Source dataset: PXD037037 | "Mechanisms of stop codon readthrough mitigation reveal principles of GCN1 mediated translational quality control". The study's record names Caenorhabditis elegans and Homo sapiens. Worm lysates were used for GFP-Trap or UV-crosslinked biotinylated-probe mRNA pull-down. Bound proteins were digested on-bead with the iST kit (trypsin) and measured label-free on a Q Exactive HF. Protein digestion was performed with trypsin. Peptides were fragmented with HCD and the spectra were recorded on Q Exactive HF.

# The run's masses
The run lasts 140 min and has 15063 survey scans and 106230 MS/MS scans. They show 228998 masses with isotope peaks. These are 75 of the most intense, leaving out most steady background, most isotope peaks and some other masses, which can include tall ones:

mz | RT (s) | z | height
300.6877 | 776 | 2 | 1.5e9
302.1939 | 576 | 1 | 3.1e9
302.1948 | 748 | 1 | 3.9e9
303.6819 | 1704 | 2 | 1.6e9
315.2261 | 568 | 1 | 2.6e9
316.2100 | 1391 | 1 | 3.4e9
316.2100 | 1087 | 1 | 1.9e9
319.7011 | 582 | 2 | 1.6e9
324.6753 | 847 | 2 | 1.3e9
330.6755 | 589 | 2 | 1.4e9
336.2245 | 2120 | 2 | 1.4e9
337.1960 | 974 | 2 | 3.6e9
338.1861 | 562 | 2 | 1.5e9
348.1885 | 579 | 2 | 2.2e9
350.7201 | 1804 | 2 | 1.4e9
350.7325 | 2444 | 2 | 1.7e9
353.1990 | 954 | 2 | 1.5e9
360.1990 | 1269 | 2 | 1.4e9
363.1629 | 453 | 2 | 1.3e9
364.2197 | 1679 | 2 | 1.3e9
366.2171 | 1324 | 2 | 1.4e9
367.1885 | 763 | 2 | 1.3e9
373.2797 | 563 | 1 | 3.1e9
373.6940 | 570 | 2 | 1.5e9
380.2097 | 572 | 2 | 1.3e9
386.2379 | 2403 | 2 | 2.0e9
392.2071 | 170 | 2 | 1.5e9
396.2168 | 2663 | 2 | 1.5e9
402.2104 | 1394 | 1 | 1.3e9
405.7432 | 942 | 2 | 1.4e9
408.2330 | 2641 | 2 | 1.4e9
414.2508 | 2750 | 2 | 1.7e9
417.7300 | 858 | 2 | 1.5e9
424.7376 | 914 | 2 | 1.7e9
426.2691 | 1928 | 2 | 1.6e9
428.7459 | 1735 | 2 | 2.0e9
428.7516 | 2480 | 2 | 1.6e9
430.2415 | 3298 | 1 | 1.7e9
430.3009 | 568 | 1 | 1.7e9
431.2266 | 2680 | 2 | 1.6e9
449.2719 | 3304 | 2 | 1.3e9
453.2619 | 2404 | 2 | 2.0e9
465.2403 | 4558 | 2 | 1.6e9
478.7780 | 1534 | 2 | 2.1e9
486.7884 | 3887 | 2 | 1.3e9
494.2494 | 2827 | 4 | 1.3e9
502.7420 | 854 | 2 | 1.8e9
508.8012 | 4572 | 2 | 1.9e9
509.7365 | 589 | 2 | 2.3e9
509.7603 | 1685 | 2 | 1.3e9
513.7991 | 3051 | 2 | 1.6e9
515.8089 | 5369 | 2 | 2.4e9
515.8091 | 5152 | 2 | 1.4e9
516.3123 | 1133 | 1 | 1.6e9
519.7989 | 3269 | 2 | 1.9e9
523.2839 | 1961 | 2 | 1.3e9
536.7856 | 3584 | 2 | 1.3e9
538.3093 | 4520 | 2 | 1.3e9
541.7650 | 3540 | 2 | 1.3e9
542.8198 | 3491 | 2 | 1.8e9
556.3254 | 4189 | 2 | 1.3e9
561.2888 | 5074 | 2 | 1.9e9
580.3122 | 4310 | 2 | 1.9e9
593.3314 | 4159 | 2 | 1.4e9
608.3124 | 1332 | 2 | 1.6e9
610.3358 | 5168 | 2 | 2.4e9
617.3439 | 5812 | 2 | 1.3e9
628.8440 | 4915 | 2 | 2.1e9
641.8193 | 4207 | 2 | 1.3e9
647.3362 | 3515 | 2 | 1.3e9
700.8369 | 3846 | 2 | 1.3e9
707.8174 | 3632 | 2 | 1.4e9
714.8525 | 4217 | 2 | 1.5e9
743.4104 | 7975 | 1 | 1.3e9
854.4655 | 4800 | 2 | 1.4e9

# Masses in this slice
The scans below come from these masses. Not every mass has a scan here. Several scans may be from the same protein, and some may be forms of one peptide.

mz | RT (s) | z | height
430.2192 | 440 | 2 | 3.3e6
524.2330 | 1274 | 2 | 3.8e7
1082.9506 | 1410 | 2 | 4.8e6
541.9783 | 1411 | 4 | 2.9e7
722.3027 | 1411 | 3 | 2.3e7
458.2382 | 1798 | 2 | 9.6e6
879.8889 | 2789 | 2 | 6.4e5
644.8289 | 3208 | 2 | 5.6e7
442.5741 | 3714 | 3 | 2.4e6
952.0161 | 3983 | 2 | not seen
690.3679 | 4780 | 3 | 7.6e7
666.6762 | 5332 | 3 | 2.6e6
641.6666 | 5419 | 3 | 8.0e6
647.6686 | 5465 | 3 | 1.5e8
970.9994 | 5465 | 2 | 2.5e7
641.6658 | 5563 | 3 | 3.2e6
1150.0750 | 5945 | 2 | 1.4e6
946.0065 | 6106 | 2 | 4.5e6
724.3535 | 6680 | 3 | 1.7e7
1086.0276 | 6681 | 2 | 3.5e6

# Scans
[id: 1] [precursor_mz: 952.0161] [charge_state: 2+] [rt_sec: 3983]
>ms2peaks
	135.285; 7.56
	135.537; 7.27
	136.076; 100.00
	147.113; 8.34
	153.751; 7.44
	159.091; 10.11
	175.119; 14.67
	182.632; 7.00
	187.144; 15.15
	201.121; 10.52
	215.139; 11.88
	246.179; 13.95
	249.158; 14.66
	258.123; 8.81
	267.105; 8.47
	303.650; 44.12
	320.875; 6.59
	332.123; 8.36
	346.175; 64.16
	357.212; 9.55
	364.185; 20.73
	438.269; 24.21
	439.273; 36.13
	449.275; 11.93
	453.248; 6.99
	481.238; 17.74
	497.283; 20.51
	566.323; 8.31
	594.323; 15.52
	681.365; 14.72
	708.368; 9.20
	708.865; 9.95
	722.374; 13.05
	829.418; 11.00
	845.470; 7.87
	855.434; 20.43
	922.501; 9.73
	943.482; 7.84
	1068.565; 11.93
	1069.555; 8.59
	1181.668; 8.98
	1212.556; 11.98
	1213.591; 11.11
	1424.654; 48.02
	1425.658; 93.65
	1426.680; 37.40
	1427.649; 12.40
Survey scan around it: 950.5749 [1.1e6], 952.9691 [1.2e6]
Annotated peaks: 147.113 y1 +K | 246.179 y2 +V | 1068.565 y9 | 1181.668 y10 +L | 215.139 b2 +TL | 481.238 b4 +EH | 594.323 b5 +L | 722.374 b6 +Q | 922.501 b8 +LS | 708.368 b12²⁺ | 829.418 b14²⁺ +LE | 357.212 y3-H2O | 453.248 b8-NH3²⁺ | 187.144 a2 | 708.865 b12²⁺ isotope
Shortlist:
1) TLEHLQLSHDQLLEVK: 99%
From: Hexokinase-2 (HK2, P52789, Homo sapiens)
Looks chimeric with: ISYIPDEEVSSPSPPQR (2+), giving 175.119 y1 | 201.121 b2 | 364.185 b3 | 497.283 y4 | 681.365 y6 | 855.434 y8 | 1424.654 y13

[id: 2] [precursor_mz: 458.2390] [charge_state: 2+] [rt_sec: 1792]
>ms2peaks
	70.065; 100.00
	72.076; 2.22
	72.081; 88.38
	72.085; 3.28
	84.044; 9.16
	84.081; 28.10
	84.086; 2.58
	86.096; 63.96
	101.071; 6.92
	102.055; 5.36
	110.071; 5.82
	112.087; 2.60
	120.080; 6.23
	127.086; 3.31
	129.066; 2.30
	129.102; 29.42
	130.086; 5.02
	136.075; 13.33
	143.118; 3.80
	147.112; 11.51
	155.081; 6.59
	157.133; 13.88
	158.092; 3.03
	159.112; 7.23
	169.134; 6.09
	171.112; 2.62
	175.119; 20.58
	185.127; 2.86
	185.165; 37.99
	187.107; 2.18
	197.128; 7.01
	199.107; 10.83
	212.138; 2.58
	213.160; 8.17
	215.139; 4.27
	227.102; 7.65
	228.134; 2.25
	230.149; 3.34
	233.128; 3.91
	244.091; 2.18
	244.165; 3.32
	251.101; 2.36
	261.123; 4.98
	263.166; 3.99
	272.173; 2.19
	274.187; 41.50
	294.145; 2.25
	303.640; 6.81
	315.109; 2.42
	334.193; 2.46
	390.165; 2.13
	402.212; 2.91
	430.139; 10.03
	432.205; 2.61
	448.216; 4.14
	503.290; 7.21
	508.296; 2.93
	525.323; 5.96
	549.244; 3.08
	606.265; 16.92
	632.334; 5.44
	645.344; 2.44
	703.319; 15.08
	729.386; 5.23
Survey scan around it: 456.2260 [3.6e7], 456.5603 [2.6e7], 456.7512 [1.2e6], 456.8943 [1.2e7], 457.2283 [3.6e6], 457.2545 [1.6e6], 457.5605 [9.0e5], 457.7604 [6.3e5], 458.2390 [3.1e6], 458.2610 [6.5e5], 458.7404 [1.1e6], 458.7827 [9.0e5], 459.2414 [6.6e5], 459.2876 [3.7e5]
Annotated peaks: 175.119 y1 +R | 274.187 y2 +V | 549.244 y4 +C[+57.0215]D | 606.265 y5 +G | 303.640 y5²⁺ | 703.319 y6 +P | 213.160 b2 +LV | 158.092 y1-NH3 | 185.165 a2 | 127.086 internal-PG-CO | 155.081 internal-PG | 169.134 internal-VP-CO | 197.128 internal-VP | 315.109 internal-PGC[+57.0215] | 430.139 internal-PGC[+57.0215]D | 70.065 immonium P | 72.081 immonium V | 86.096 immonium L/I | 112.087 immonium R-NH3
Shortlist:
1) LVPGC[+57.0215]DVR: 98%
From: Hexokinase-2 (HK2, P52789, Homo sapiens)

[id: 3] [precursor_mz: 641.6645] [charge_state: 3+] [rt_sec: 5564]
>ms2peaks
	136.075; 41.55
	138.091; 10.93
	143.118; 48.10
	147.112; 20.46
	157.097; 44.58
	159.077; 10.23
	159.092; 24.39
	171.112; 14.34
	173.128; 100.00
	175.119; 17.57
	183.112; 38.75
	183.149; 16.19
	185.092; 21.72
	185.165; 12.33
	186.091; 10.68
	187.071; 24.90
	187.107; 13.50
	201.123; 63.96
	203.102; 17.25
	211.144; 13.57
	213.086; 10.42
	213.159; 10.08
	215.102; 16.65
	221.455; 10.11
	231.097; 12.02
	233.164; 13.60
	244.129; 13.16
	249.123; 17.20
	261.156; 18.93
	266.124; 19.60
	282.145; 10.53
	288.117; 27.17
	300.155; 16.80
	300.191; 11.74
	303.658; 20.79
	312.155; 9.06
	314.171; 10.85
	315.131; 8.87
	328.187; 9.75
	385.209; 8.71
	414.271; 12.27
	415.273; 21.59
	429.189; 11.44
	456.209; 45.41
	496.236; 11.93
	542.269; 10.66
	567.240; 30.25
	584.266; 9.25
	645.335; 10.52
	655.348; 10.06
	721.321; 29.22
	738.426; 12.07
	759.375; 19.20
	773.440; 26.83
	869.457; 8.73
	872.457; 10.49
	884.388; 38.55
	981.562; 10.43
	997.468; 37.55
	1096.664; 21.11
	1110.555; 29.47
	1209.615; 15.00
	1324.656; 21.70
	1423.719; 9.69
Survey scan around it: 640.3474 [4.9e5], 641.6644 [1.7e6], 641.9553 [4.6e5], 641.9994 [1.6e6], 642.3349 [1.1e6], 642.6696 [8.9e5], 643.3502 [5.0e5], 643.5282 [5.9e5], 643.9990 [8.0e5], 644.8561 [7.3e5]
Annotated peaks: 147.112 y1 +K | 244.129 y2 +D[-18.0106] | 456.209 y4 +PD | 584.266 y5 +Q | 721.321 y6 +H | 884.388 y7 +Y | 997.468 y8 +L | 1110.555 y9 +I | 1209.615 y10 +V | 1324.656 y11 +D | 1423.719 y12 +V | 201.123 b2 +VT | 567.240 y5-NH3 | 183.112 b2-H2O | 312.155 b3-H2O | 173.128 a2 | 143.118 internal-GL-CO | 159.077 internal-EG-CO | 171.112 internal-GL | 185.092 internal-PD-CO | 185.165 internal-LV-CO | 187.071 internal-EG | 187.107 internal-VD-CO | 203.102 internal-TE-CO | 213.086 internal-PD | 213.159 internal-LV | 215.102 internal-VD | 231.097 internal-TE | 266.124 internal-HQ | 282.145 internal-EGL-H2O | 288.117 internal-TEG | 300.155 internal-EGL | 314.171 internal-VDV | 328.187 internal-LVD | 385.209 internal-GLVD | 429.189 internal-YHQ | 542.269 internal-LYHQ | 136.075 immonium Y
Shortlist:
1) VTEGLVDVILYHQPDD[-18.0106]K: 75%
2) VTEGLVDVILYHQPD[-18.0106]DK: 10%
Too few site-determining ions to place the modification firmly.
From: Heterogeneous nuclear ribonucleoprotein R (HNRNPR, O43390, Homo sapiens)

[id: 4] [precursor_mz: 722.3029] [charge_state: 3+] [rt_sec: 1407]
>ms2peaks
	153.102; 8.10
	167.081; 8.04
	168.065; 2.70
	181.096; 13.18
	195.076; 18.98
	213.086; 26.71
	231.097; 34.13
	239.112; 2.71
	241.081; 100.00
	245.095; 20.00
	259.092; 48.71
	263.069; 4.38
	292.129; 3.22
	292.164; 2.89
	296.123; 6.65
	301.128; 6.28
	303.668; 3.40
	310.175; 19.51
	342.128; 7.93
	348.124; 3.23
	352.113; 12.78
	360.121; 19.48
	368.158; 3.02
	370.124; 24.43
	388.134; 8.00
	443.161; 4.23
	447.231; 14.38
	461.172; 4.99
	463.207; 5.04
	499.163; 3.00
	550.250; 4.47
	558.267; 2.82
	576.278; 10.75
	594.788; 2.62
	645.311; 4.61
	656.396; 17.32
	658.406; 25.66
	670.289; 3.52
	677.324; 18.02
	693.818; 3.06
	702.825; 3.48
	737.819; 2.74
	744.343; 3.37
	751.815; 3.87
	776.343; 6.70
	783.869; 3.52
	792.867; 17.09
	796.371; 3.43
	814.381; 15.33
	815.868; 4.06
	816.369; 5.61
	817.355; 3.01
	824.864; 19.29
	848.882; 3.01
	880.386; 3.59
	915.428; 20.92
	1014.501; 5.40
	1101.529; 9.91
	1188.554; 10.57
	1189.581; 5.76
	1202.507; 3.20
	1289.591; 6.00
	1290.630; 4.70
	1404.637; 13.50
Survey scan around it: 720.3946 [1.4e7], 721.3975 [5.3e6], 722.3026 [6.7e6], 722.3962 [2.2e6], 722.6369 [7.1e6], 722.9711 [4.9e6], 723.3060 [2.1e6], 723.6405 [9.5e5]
Annotated peaks: 310.175 y2 +YK | 447.231 y3 +H | 576.278 y4 +E | 677.324 y5 +T | 814.381 y6 +H | 915.428 y7 +T | 1014.501 y8 +V | 1101.529 y9 +S | 1188.554 y10 +S | 594.788 y10²⁺ | 1289.591 y11 +T | 645.311 y11²⁺ | 1404.637 y12 +D | 702.825 y12²⁺ | 776.343 y13²⁺ +M[+15.9949] | 824.864 y14²⁺ +P | 259.092 b2 +EE | 388.134 b3 +E | 292.164 y2-H2O | 558.267 y4-H2O | 796.371 y6-H2O | 693.818 y12-H2O²⁺ | 744.343 y13-CH4SO²⁺ | 792.867 y14-CH4SO²⁺ | 815.868 y14-H2O²⁺ | 880.386 y15-H2O²⁺ | 241.081 b2-H2O | 370.124 b3-H2O | 499.163 b4-H2O | 231.097 a2 | 239.112 internal-TH | 245.095 internal-PM[+15.9949] | 263.069 internal-M[+15.9949]D | 301.128 internal-HY | 360.121 internal-PM[+15.9949]D | 368.158 internal-HTE | 461.172 internal-PM[+15.9949]DT | 816.369 y14-H2O²⁺ isotope
Shortlist:
1) EEEEPM[+15.9949]DTSSVTHTEHYK: 99%
From: Heterogeneous nuclear ribonucleoprotein R (HNRNPR, O43390, Homo sapiens)

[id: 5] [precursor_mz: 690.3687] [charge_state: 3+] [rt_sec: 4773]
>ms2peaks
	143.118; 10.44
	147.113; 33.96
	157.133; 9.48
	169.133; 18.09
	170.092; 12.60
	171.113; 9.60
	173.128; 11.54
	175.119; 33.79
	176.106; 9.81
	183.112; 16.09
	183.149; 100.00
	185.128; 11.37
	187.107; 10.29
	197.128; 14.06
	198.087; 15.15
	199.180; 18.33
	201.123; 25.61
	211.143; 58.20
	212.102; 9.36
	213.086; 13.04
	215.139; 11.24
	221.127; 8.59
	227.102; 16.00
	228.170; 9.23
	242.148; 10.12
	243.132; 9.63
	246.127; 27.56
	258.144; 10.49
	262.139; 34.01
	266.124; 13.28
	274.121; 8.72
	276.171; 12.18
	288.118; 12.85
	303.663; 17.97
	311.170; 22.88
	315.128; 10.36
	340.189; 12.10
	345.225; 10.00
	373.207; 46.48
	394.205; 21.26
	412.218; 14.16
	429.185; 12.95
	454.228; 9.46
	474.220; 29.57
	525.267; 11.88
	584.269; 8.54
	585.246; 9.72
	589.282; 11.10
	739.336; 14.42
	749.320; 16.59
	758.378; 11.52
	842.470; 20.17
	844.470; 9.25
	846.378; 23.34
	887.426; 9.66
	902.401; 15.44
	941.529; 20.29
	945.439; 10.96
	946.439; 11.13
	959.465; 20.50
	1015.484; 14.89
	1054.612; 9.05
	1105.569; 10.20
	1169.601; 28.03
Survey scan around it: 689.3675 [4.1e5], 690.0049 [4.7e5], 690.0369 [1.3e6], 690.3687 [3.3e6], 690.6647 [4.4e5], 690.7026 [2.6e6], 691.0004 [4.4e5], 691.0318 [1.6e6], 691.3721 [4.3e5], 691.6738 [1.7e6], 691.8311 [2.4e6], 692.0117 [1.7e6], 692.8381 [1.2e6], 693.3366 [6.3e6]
Annotated peaks: 147.113 y1 +K | 262.139 y2 +D | 474.220 y4 +PD | 739.336 y6 +HQ | 902.401 y7 +Y | 1015.484 y8 +L | 228.170 b2 +KV | 258.144 b5²⁺ +TEG | 941.529 b9 | 1054.612 b10 +I | 584.269 y5-H2O | 585.246 y5-NH3 | 211.143 b2-NH3 | 288.118 internal-TEG | 429.185 internal-YHQ
Shortlist:
1) KVTEGLVDVILYHQPDDK: 99%
From: Heterogeneous nuclear ribonucleoprotein R (HNRNPR, O43390, Homo sapiens)
Looks chimeric with: PLENAVFKPILGAESEPEK (3+), giving 340.189 b3 | 373.207 y3 | 454.228 b4 | 525.267 b5 | 589.282 y5 | 846.378 y8 | 959.465 y9 | 1169.601 y11

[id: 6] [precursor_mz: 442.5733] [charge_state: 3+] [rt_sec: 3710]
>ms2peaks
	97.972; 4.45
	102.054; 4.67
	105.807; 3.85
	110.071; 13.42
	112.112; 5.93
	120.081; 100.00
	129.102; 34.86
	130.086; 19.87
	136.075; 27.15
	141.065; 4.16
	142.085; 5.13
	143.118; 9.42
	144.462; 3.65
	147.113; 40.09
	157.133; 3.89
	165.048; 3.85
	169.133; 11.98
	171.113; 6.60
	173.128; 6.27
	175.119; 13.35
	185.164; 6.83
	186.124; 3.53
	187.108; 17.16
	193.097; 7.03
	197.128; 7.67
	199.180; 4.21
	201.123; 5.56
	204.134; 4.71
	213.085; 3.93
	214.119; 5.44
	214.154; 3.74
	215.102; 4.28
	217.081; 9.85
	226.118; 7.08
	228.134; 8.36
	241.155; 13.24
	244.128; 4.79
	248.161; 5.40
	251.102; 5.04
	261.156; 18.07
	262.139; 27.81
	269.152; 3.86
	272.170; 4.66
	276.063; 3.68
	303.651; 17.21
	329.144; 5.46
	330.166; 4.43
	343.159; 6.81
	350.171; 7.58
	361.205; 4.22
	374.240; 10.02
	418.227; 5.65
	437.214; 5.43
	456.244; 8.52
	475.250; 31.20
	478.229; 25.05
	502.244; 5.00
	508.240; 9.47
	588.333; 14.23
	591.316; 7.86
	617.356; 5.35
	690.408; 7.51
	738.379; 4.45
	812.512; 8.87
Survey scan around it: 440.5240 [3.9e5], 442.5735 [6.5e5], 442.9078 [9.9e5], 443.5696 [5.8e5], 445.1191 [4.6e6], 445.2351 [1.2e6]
Annotated peaks: 147.113 y1 +K | 262.139 y2 +D | 361.205 y3 +V | 418.227 y4 +G | 475.250 y5 +G | 588.333 y6 +L | 350.171 b2 +YK[+58.0055] | 478.229 b3 +Q | 591.316 b4 +I | 738.379 b5 +F | 129.102 y1-H2O | 130.086 y1-NH3 | 244.128 y2-H2O | 143.118 internal-LG-CO | 171.113 internal-LG | 187.108 internal-VD-CO | 214.119 internal-GGV | 215.102 internal-VD | 228.134 internal-LGG | 329.144 internal-GGVD | 374.240 internal-IFL | 120.081 immonium F | 136.075 immonium Y
Shortlist:
1) YK[+58.0055]QIFLGGVDK: 75%
2) another sequence or form: 25%
From: ADP/ATP translocase 2 (SLC25A5, P05141, Homo sapiens) (or a close relative), if the peptide is right

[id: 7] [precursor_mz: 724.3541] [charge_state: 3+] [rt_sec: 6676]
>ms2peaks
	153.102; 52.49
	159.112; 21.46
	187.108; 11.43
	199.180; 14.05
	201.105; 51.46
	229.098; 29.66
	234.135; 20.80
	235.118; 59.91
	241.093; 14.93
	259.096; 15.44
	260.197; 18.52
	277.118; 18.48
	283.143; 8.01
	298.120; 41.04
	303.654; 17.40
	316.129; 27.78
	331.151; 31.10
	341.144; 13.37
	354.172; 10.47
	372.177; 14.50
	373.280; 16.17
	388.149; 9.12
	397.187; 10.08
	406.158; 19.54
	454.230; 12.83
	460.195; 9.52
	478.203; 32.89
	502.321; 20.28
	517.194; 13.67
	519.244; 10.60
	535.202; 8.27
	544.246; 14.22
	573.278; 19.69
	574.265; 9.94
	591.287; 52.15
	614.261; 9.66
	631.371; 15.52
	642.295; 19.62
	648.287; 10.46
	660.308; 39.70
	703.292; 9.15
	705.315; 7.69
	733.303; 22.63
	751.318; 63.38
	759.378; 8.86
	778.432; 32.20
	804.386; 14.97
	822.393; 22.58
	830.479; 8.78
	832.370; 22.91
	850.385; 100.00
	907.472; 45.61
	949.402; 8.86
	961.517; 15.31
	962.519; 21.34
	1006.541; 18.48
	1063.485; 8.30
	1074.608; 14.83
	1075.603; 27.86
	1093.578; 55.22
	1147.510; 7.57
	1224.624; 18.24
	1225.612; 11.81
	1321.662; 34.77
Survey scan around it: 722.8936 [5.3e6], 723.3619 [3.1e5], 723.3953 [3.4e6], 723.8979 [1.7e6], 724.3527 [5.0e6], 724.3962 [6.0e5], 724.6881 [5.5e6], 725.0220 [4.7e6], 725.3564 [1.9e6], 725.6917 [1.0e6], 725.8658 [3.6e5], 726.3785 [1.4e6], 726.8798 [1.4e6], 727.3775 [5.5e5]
Annotated peaks: 260.197 y2 +LK | 373.280 y3 +L | 502.321 y4 +E | 631.371 y5 +E | 778.432 y6 +F | 907.472 y7 +E | 1006.541 y8 +V | 1093.578 y9 +S | 1224.624 y10 +M | 1321.662 y11 +P | 235.118 b2 +HP | 478.203 b4 +NE | 591.287 b5 +I | 751.318 b6 +C[+57.0215] | 850.385 b7 +V | 331.151 b3-H2O | 460.195 b4-H2O | 573.278 b5-H2O | 574.265 b5-NH3 | 733.303 b6-H2O | 832.370 b7-H2O | 1147.510 b10-H2O | 822.393 a7 | 159.112 internal-SV-CO | 187.108 internal-SV | 201.105 internal-PM-CO | 229.098 internal-PM | 277.118 internal-EF | 298.120 internal-PMS-H2O | 316.129 internal-PMS | 341.144 internal-PNE | 372.177 internal-EEL | 388.149 internal-EFE-H2O | 406.158 internal-EFE | 454.230 internal-PNEI | 519.244 internal-FEEL | 535.202 internal-EFEE | 544.246 internal-PMSVE | 614.261 internal-PNEIC[+57.0215]
Shortlist:
1) HPNEIC[+57.0215]VPMSVEFEELLK: 99%
From: Splicing factor 3A subunit 3 (SF3A3, Q12874, Homo sapiens)

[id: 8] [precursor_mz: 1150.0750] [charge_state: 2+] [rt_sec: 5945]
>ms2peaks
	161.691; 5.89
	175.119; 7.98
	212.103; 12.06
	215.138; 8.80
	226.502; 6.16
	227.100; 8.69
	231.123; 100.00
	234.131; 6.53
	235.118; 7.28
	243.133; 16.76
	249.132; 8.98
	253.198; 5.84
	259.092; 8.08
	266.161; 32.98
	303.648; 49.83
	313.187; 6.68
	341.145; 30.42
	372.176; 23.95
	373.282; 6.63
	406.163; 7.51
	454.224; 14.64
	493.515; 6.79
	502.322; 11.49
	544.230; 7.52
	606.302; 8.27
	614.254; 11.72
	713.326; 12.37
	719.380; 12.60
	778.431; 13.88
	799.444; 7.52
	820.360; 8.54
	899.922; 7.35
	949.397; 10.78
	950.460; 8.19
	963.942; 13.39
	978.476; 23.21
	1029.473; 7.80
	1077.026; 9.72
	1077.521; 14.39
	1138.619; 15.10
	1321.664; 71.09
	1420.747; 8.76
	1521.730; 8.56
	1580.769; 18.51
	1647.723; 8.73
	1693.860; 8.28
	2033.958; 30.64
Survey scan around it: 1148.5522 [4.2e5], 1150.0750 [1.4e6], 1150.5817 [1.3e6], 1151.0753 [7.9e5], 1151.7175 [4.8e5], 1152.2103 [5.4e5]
Against scan 7, the neutral mass is about 128.09 Da heavier. Shared peaks include scan 7's y3, y4, y6 and y11. Shifted by that mass: that scan's b4 to 606.302 (b5 here), b5 to 719.380 (b6 here), b7 to 978.476 (b8 here).
Annotated peaks: 373.282 y3 +LLK | 502.322 y4 +E | 778.431 y6 +FE | 1321.664 y11 | 1420.747 y12 +V | 1580.769 y13 +C[+57.0215] | 1693.860 y14 +I | 2033.958 y17 +PNE | 266.161 b2 +KH | 606.302 b5 +PNE | 719.380 b6 +I | 978.476 b8 +C[+57.0215]V | 1521.730 b13 | 963.942 b16²⁺ +FEE | 1077.026 b18²⁺ +LL | 1077.521 y18-NH3²⁺ | 249.132 b2-NH3 | 212.103 internal-PN | 215.138 internal-EI-CO | 235.118 internal-HP | 243.133 internal-EI | 259.092 internal-EE | 341.145 internal-PNE | 372.176 internal-EEL | 406.163 internal-EFE | 713.326 internal-PNEIC[+57.0215]V
Shortlist:
1) KHPNEIC[+57.0215]VPMSVEFEELLK: 99%
From: Splicing factor 3A subunit 3 (SF3A3, Q12874, Homo sapiens)

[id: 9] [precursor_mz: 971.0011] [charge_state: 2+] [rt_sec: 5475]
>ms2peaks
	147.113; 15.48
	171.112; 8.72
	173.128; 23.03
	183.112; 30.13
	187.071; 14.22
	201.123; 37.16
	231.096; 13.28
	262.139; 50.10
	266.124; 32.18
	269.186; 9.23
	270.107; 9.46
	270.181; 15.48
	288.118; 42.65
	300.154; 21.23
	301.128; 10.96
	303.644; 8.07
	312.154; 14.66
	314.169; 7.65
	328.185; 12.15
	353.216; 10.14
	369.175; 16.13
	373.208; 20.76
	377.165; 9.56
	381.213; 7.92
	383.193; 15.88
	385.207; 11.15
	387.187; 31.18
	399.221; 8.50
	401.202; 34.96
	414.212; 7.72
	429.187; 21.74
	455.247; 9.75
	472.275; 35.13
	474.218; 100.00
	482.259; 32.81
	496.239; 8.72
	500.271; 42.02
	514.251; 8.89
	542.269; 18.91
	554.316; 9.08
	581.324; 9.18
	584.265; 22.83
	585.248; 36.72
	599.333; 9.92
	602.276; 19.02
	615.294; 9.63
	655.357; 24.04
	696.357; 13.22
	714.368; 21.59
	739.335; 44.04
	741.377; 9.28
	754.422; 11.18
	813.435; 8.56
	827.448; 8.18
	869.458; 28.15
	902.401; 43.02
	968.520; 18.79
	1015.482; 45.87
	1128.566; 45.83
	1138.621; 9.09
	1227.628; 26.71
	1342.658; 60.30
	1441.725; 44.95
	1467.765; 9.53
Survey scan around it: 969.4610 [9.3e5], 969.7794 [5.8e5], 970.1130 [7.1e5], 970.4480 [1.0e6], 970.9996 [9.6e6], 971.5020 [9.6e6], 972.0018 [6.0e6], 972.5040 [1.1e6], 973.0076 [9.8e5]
Against scan 5, the neutral mass is about 128.10 Da lighter. The peaks in common include that scan's y1, y2, y4, y6, y7 and y8. Shifted by that mass: scan 5's b9 to 813.435 (b8 here).
Annotated peaks: 147.113 y1 +K | 262.139 y2 +D | 377.165 y3 +D | 474.218 y4 +P | 602.276 y5 +Q | 739.335 y6 +H | 902.401 y7 +Y | 1015.482 y8 +L | 1128.566 y9 +I | 1227.628 y10 +V | 1342.658 y11 +D | 1441.725 y12 +V | 201.123 b2 +VT | 387.187 b4 +EG | 500.271 b5 +L | 599.333 b6 +V | 714.368 b7 +D | 813.435 b8 +V | 1467.765 b13 | 584.265 y5-H2O | 585.248 y5-NH3 | 183.112 b2-H2O | 312.154 b3-H2O | 369.175 b4-H2O | 482.259 b5-H2O | 581.324 b6-H2O | 696.357 b7-H2O | 173.128 a2 | 472.275 a5 | 171.112 internal-GL | 187.071 internal-EG | 231.096 internal-TE | 266.124 internal-HQ | 270.107 internal-TEG-H2O | 270.181 internal-GLV | 288.118 internal-TEG | 300.154 internal-EGL | 301.128 internal-YH | 314.169 internal-VDV | 328.185 internal-LVD | 385.207 internal-GLVD | 399.221 internal-EGLV | 401.202 internal-TEGL | 414.212 internal-LYH | 429.187 internal-YHQ | 542.269 internal-LYHQ
Shortlist:
1) VTEGLVDVILYHQPDDK: 99%
From: Heterogeneous nuclear ribonucleoprotein R (HNRNPR, O43390, Homo sapiens)

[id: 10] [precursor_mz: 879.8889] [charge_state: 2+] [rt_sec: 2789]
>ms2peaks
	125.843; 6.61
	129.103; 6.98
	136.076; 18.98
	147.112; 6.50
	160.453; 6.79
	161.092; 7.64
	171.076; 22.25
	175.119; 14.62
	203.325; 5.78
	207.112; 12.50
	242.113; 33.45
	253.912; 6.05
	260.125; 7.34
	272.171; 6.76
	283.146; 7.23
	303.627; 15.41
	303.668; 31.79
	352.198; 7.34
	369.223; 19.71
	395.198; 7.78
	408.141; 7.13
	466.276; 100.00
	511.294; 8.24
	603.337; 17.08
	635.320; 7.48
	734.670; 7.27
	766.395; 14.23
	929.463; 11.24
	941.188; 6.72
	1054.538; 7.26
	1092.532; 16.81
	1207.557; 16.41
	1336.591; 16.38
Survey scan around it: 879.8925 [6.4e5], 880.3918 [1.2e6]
Annotated peaks: 175.119 y1 +R | 272.171 y2 +P | 369.223 y3 +P | 466.276 y4 +P | 603.337 y5 +H | 766.395 y6 +Y | 929.463 y7 +Y | 1092.532 y8 +Y | 1207.557 y9 +D | 1336.591 y10 +E | 260.125 b3 +STA | 352.198 y3-NH3 | 171.076 b2-H2O | 242.113 b3-H2O | 161.092 a2 | 408.141 internal-YED | 136.076 immonium Y
Shortlist:
1) STAYEDYYYHPPPR: 99%
From: Heterogeneous nuclear ribonucleoprotein R (HNRNPR, O43390, Homo sapiens)

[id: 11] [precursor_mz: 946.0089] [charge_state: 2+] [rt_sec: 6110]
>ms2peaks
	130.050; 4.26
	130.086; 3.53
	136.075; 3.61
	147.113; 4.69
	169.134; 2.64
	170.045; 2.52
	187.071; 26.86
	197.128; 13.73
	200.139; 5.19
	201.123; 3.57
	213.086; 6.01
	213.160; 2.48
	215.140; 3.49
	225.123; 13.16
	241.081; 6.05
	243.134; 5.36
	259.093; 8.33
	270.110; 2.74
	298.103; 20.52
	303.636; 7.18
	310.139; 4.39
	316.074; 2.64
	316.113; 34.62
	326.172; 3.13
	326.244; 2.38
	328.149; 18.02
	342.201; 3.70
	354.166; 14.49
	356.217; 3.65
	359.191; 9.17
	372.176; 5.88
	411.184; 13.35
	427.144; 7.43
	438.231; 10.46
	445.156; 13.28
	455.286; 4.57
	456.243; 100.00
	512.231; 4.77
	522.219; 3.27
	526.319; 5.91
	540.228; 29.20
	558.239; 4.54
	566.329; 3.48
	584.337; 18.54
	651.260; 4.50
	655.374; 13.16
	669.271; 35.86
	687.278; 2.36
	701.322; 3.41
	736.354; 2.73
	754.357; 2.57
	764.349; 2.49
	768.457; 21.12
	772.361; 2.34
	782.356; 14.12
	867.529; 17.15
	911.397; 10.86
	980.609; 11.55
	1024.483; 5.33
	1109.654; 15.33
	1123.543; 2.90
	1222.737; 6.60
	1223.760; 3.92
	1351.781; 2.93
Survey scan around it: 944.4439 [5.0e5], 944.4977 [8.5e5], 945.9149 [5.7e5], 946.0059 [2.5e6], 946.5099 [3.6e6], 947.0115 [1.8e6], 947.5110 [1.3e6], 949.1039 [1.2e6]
Annotated peaks: 147.113 y1 +K | 359.191 y3 +PD | 456.243 y4 +P | 584.337 y5 +K | 655.374 y6 +A | 768.457 y7 +L | 867.529 y8 +V | 980.609 y9 +I | 1109.654 y10 +E | 1222.737 y11 +I | 1351.781 y12 +E | 243.134 b2 +EI | 372.176 b3 +E | 540.228 b5 +GE[-18.0106] | 669.271 b6 +E | 782.356 b7 +I | 911.397 b8 +E | 1024.483 b9 +I | 1123.543 b10 +V | 130.086 y1-NH3 | 438.231 y4-H2O | 566.329 y5-H2O | 225.123 b2-H2O | 354.166 b3-H2O | 411.184 b4-H2O | 522.219 b5-H2O | 651.260 b6-H2O | 764.349 b7-H2O | 215.140 a2 | 512.231 a5 | 754.357 a7 | 187.071 internal-EG | 200.139 internal-AK | 213.086 internal-PD | 213.160 internal-IV | 241.081 internal-E[-18.0106]E | 298.103 internal-EGE[-18.0106] | 310.139 internal-PPD | 326.244 internal-IVL | 342.201 internal-EIV | 356.217 internal-IEI | 427.144 internal-EGE[-18.0106]E | 455.286 internal-IEIV
Shortlist:
1) EIEGE[-18.0106]EIEIVLAKPPDK: 75%
2) EIEGEE[-18.0106]IEIVLAKPPDK: 15%
3) another sequence or form: 10%
Too few site-determining ions to place the modification firmly.
From: Heterogeneous nuclear ribonucleoprotein R (HNRNPR, O43390, Homo sapiens)

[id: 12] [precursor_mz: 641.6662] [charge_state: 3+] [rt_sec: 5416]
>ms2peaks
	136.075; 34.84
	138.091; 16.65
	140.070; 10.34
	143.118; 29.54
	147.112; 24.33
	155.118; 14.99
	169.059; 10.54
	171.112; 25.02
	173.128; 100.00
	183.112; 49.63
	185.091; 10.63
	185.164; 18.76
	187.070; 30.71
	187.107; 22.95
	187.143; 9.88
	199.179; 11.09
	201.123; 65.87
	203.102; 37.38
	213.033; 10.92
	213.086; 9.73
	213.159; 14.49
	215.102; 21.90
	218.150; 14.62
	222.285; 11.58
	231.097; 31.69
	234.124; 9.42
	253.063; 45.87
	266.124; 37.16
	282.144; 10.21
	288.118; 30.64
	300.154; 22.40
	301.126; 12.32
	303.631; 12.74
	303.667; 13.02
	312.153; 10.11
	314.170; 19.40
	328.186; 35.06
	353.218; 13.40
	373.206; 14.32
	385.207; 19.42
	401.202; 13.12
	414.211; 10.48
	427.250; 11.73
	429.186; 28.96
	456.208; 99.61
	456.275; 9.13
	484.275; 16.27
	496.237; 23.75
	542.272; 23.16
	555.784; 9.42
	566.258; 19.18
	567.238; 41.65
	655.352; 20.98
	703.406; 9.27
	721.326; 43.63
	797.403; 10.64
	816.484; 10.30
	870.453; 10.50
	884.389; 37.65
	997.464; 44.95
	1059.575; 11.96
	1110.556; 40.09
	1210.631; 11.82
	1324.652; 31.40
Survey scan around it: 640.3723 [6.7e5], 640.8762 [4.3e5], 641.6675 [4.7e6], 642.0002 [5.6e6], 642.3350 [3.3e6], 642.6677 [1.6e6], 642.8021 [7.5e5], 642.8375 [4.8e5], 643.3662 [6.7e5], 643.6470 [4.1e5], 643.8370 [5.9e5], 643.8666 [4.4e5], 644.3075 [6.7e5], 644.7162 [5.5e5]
Annotated peaks: 147.112 y1 +K | 456.208 y4 +PD[-18.0106]D | 721.326 y6 +HQ | 884.389 y7 +Y | 997.464 y8 +L | 1110.556 y9 +I | 555.784 y9²⁺ | 1324.652 y11 +DV | 201.123 b2 +VT | 566.258 y5-H2O | 567.238 y5-NH3 | 183.112 b2-H2O | 312.153 b3-H2O | 173.128 a2 | 143.118 internal-GL-CO | 169.059 internal-EG-H2O | 171.112 internal-GL | 185.164 internal-LV-CO | 187.070 internal-EG | 187.107 internal-VD-CO | 203.102 internal-TE-CO | 213.086 internal-TE-H2O | 213.159 internal-LV | 215.102 internal-VD | 231.097 internal-TE | 266.124 internal-HQ | 282.144 internal-EGL-H2O | 288.118 internal-TEG | 300.154 internal-EGL | 314.170 internal-VDV | 328.186 internal-LVD | 385.207 internal-GLVD | 401.202 internal-TEGL | 414.211 internal-LYH | 429.186 internal-YHQ | 542.272 internal-LYHQ | 136.075 immonium Y
Shortlist:
1) VTEGLVDVILYHQPD[-18.0106]DK: 45%
2) VTEGLVDVILYHQPDD[-18.0106]K: 45%
Too few site-determining ions to place the modification firmly.
From: Heterogeneous nuclear ribonucleoprotein R (HNRNPR, O43390, Homo sapiens)

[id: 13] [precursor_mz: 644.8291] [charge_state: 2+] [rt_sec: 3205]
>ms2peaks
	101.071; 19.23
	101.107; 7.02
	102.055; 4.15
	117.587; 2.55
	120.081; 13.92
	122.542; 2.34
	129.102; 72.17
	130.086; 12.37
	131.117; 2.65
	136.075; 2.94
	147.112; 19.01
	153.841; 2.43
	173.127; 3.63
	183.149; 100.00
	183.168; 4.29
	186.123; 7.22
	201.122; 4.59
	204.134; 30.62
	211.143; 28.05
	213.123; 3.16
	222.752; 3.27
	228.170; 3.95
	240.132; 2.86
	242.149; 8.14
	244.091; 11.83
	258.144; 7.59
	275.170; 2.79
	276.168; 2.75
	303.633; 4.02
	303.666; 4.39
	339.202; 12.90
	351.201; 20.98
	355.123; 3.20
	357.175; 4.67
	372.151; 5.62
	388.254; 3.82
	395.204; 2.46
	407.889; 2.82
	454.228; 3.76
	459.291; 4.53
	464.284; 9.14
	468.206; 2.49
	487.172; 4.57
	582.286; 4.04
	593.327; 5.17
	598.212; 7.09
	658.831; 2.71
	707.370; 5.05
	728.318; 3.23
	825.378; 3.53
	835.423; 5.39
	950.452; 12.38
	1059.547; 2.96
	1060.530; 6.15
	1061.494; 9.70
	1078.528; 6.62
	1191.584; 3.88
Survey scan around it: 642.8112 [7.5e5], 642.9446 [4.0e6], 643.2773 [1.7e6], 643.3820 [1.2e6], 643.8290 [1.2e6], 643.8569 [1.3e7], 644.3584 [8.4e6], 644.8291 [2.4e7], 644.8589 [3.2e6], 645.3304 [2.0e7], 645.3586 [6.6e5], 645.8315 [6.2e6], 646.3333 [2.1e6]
Annotated peaks: 147.112 y1 +K | 204.134 y2 +G | 351.201 y3 +F | 464.284 y4 +L | 593.327 y5 +E | 707.370 y6 +N | 835.423 y7 +Q | 950.452 y8 +D | 1191.584 y10 +LQ | 211.143 b2 +PL | 339.202 b3 +Q | 454.228 b4 +D | 582.286 b5 +Q | 825.378 b7 +NE | 129.102 y1-H2O | 130.086 y1-NH3 | 186.123 y2-H2O | 1061.494 y9-NH3 | 183.149 a2 | 242.149 internal-LQ | 244.091 internal-QD | 357.175 internal-LQD | 372.151 internal-QDQ | 101.071 immonium Q | 101.107 immonium K | 102.055 immonium E | 120.081 immonium F
Shortlist:
1) PLQDQNELFGK: 99%
From: Splicing factor 3A subunit 3 (SF3A3, Q12874, Homo sapiens)

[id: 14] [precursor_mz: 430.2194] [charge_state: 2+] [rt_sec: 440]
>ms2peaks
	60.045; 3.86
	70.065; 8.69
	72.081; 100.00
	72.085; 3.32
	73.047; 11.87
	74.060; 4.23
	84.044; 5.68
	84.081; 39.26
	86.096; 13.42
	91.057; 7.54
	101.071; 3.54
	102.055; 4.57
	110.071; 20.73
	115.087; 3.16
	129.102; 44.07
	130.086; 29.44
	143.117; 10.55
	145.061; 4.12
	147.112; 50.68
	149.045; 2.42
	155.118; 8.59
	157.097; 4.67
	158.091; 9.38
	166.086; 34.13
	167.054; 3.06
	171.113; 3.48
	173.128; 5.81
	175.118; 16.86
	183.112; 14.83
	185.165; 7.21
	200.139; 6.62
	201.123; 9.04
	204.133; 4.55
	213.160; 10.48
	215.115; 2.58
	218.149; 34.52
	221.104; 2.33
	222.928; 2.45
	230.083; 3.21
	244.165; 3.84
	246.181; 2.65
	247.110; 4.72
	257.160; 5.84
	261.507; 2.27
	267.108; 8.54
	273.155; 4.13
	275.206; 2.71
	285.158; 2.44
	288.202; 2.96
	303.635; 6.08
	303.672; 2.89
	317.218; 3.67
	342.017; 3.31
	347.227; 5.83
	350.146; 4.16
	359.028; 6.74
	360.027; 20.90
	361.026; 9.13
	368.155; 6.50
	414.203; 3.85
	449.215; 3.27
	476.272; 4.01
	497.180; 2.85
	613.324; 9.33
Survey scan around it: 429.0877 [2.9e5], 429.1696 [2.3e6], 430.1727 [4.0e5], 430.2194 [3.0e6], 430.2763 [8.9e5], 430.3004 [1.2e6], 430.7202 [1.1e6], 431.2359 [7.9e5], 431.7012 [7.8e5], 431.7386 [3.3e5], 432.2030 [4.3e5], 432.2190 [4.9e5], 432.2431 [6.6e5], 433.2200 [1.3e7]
Annotated peaks: 147.112 y1 +K | 246.181 y2 +V | 347.227 y3 +T | 476.272 y4 +E | 613.324 y5 +H | 247.110 b2 +VM[+15.9949] | 129.102 y1-H2O | 130.086 y1-NH3 | 183.112 b2-CH4SO | 449.215 b4-CH4SO | 350.146 internal-HET-H2O | 368.155 internal-HET | 72.081 immonium V | 74.060 immonium T | 84.044 immonium E-H2O | 84.081 immonium K-NH3 | 102.055 immonium E | 110.071 immonium H
Shortlist:
1) VM[+15.9949]HETVK: 99%
From: Hexokinase-2 (HK2, P52789, Homo sapiens)

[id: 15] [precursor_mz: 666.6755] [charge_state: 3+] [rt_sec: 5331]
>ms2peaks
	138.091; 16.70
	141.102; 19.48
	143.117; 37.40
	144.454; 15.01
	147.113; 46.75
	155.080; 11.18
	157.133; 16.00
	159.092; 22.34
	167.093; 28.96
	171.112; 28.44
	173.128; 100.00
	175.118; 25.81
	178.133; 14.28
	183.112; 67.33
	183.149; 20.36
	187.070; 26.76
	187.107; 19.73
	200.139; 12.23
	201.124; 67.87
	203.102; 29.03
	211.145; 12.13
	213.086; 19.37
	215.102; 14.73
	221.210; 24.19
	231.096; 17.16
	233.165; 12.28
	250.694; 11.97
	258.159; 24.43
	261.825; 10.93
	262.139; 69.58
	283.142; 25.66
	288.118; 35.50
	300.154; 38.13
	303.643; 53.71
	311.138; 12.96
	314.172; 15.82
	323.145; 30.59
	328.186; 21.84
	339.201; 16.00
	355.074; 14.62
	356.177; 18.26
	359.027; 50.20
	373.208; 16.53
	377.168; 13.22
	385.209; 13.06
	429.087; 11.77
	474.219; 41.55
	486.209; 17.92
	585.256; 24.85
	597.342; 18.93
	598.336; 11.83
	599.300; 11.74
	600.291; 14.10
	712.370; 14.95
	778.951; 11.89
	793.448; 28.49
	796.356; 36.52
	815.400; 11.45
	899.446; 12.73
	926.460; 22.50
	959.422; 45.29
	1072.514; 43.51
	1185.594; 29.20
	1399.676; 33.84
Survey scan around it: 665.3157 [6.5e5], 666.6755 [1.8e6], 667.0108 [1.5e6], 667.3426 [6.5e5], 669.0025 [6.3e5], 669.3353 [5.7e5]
Compared with scan 9, this peptide measures about 57.02 Da heavier. Recurring here: that scan's b2, y1, y2, y3 and y4. Moved by the same mass: scan 9's y6 to 796.356, y7 to 959.422, y8 to 1072.514, y9 to 1185.594, y11 to 1399.676.
Annotated peaks: 147.113 y1 +K | 262.139 y2 +D | 377.168 y3 +D | 474.219 y4 +P | 796.356 y6 +H[+57.0215]Q | 959.422 y7 +Y | 1072.514 y8 +L | 1185.594 y9 +I | 1399.676 y11 +DV | 899.446 y15²⁺ | 201.124 b2 +VT | 926.460 b16²⁺ | 585.256 y5-NH3 | 183.112 b2-H2O | 173.128 a2 | 288.118 internal-TEG | 300.154 internal-EGL | 314.172 internal-VDV | 328.186 internal-LVD | 385.209 internal-GLVD | 486.209 internal-YH[+57.0215]Q
Shortlist:
1) VTEGLVDVILYH[+57.0215]QPDDK: 75%
2) another sequence or form: 25%
From: Heterogeneous nuclear ribonucleoprotein R (HNRNPR, O43390, Homo sapiens), if the peptide is right

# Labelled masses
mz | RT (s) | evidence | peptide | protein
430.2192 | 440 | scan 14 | VM[+15.9949]HETVK | HK2
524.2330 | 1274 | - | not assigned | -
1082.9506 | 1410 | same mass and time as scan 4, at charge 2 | EEEEPM[+15.9949]DTSSVTHTEHYK | HNRNPR
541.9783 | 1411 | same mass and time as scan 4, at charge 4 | EEEEPM[+15.9949]DTSSVTHTEHYK | HNRNPR
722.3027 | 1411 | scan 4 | EEEEPM[+15.9949]DTSSVTHTEHYK | HNRNPR
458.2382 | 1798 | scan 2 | LVPGC[+57.0215]DVR | HK2
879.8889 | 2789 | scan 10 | STAYEDYYYHPPPR | HNRNPR
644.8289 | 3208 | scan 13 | PLQDQNELFGK | SF3A3
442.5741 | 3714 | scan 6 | YK[+58.0055]QIFLGGVDK (uncertain) | SLC25A5 (or a close relative), if the peptide is right
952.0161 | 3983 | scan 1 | TLEHLQLSHDQLLEVK | HK2
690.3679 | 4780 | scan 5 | KVTEGLVDVILYHQPDDK | HNRNPR
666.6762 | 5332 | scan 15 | VTEGLVDVILYH[+57.0215]QPDDK (uncertain) | HNRNPR, if the peptide is right
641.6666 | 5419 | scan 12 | VTEGLVDVILYHQPD[-18.0106]DK (site uncertain) | HNRNPR
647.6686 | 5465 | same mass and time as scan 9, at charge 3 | VTEGLVDVILYHQPDDK | HNRNPR
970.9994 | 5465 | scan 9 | VTEGLVDVILYHQPDDK | HNRNPR
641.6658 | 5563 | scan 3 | VTEGLVDVILYHQPDD[-18.0106]K (site uncertain) | HNRNPR
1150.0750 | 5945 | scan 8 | KHPNEIC[+57.0215]VPMSVEFEELLK | SF3A3
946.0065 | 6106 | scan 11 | EIEGE[-18.0106]EIEIVLAKPPDK (site uncertain) | HNRNPR
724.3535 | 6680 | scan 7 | HPNEIC[+57.0215]VPMSVEFEELLK | SF3A3
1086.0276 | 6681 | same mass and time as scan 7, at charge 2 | HPNEIC[+57.0215]VPMSVEFEELLK | SF3A3

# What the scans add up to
- Scans 1, 2 and 14: 3 peptides of Hexokinase-2 (HK2, P52789, Homo sapiens). These scans cover residues 434-441, 473-488 and 874-880 of its 917 residues.
- Scans 3, 4, 5, 9, 10, 11 and 12: 5 peptides of Heterogeneous nuclear ribonucleoprotein R (HNRNPR, O43390, Homo sapiens). These scans cover residues 14-31, 268-285, 398-414 and 428-441 of its 633 residues. Scan 15 may belong here too.
- Scans 7, 8 and 13: 3 peptides of Splicing factor 3A subunit 3 (SF3A3, Q12874, Homo sapiens). These scans cover residues 97-115 and 202-212 of its 501 residues.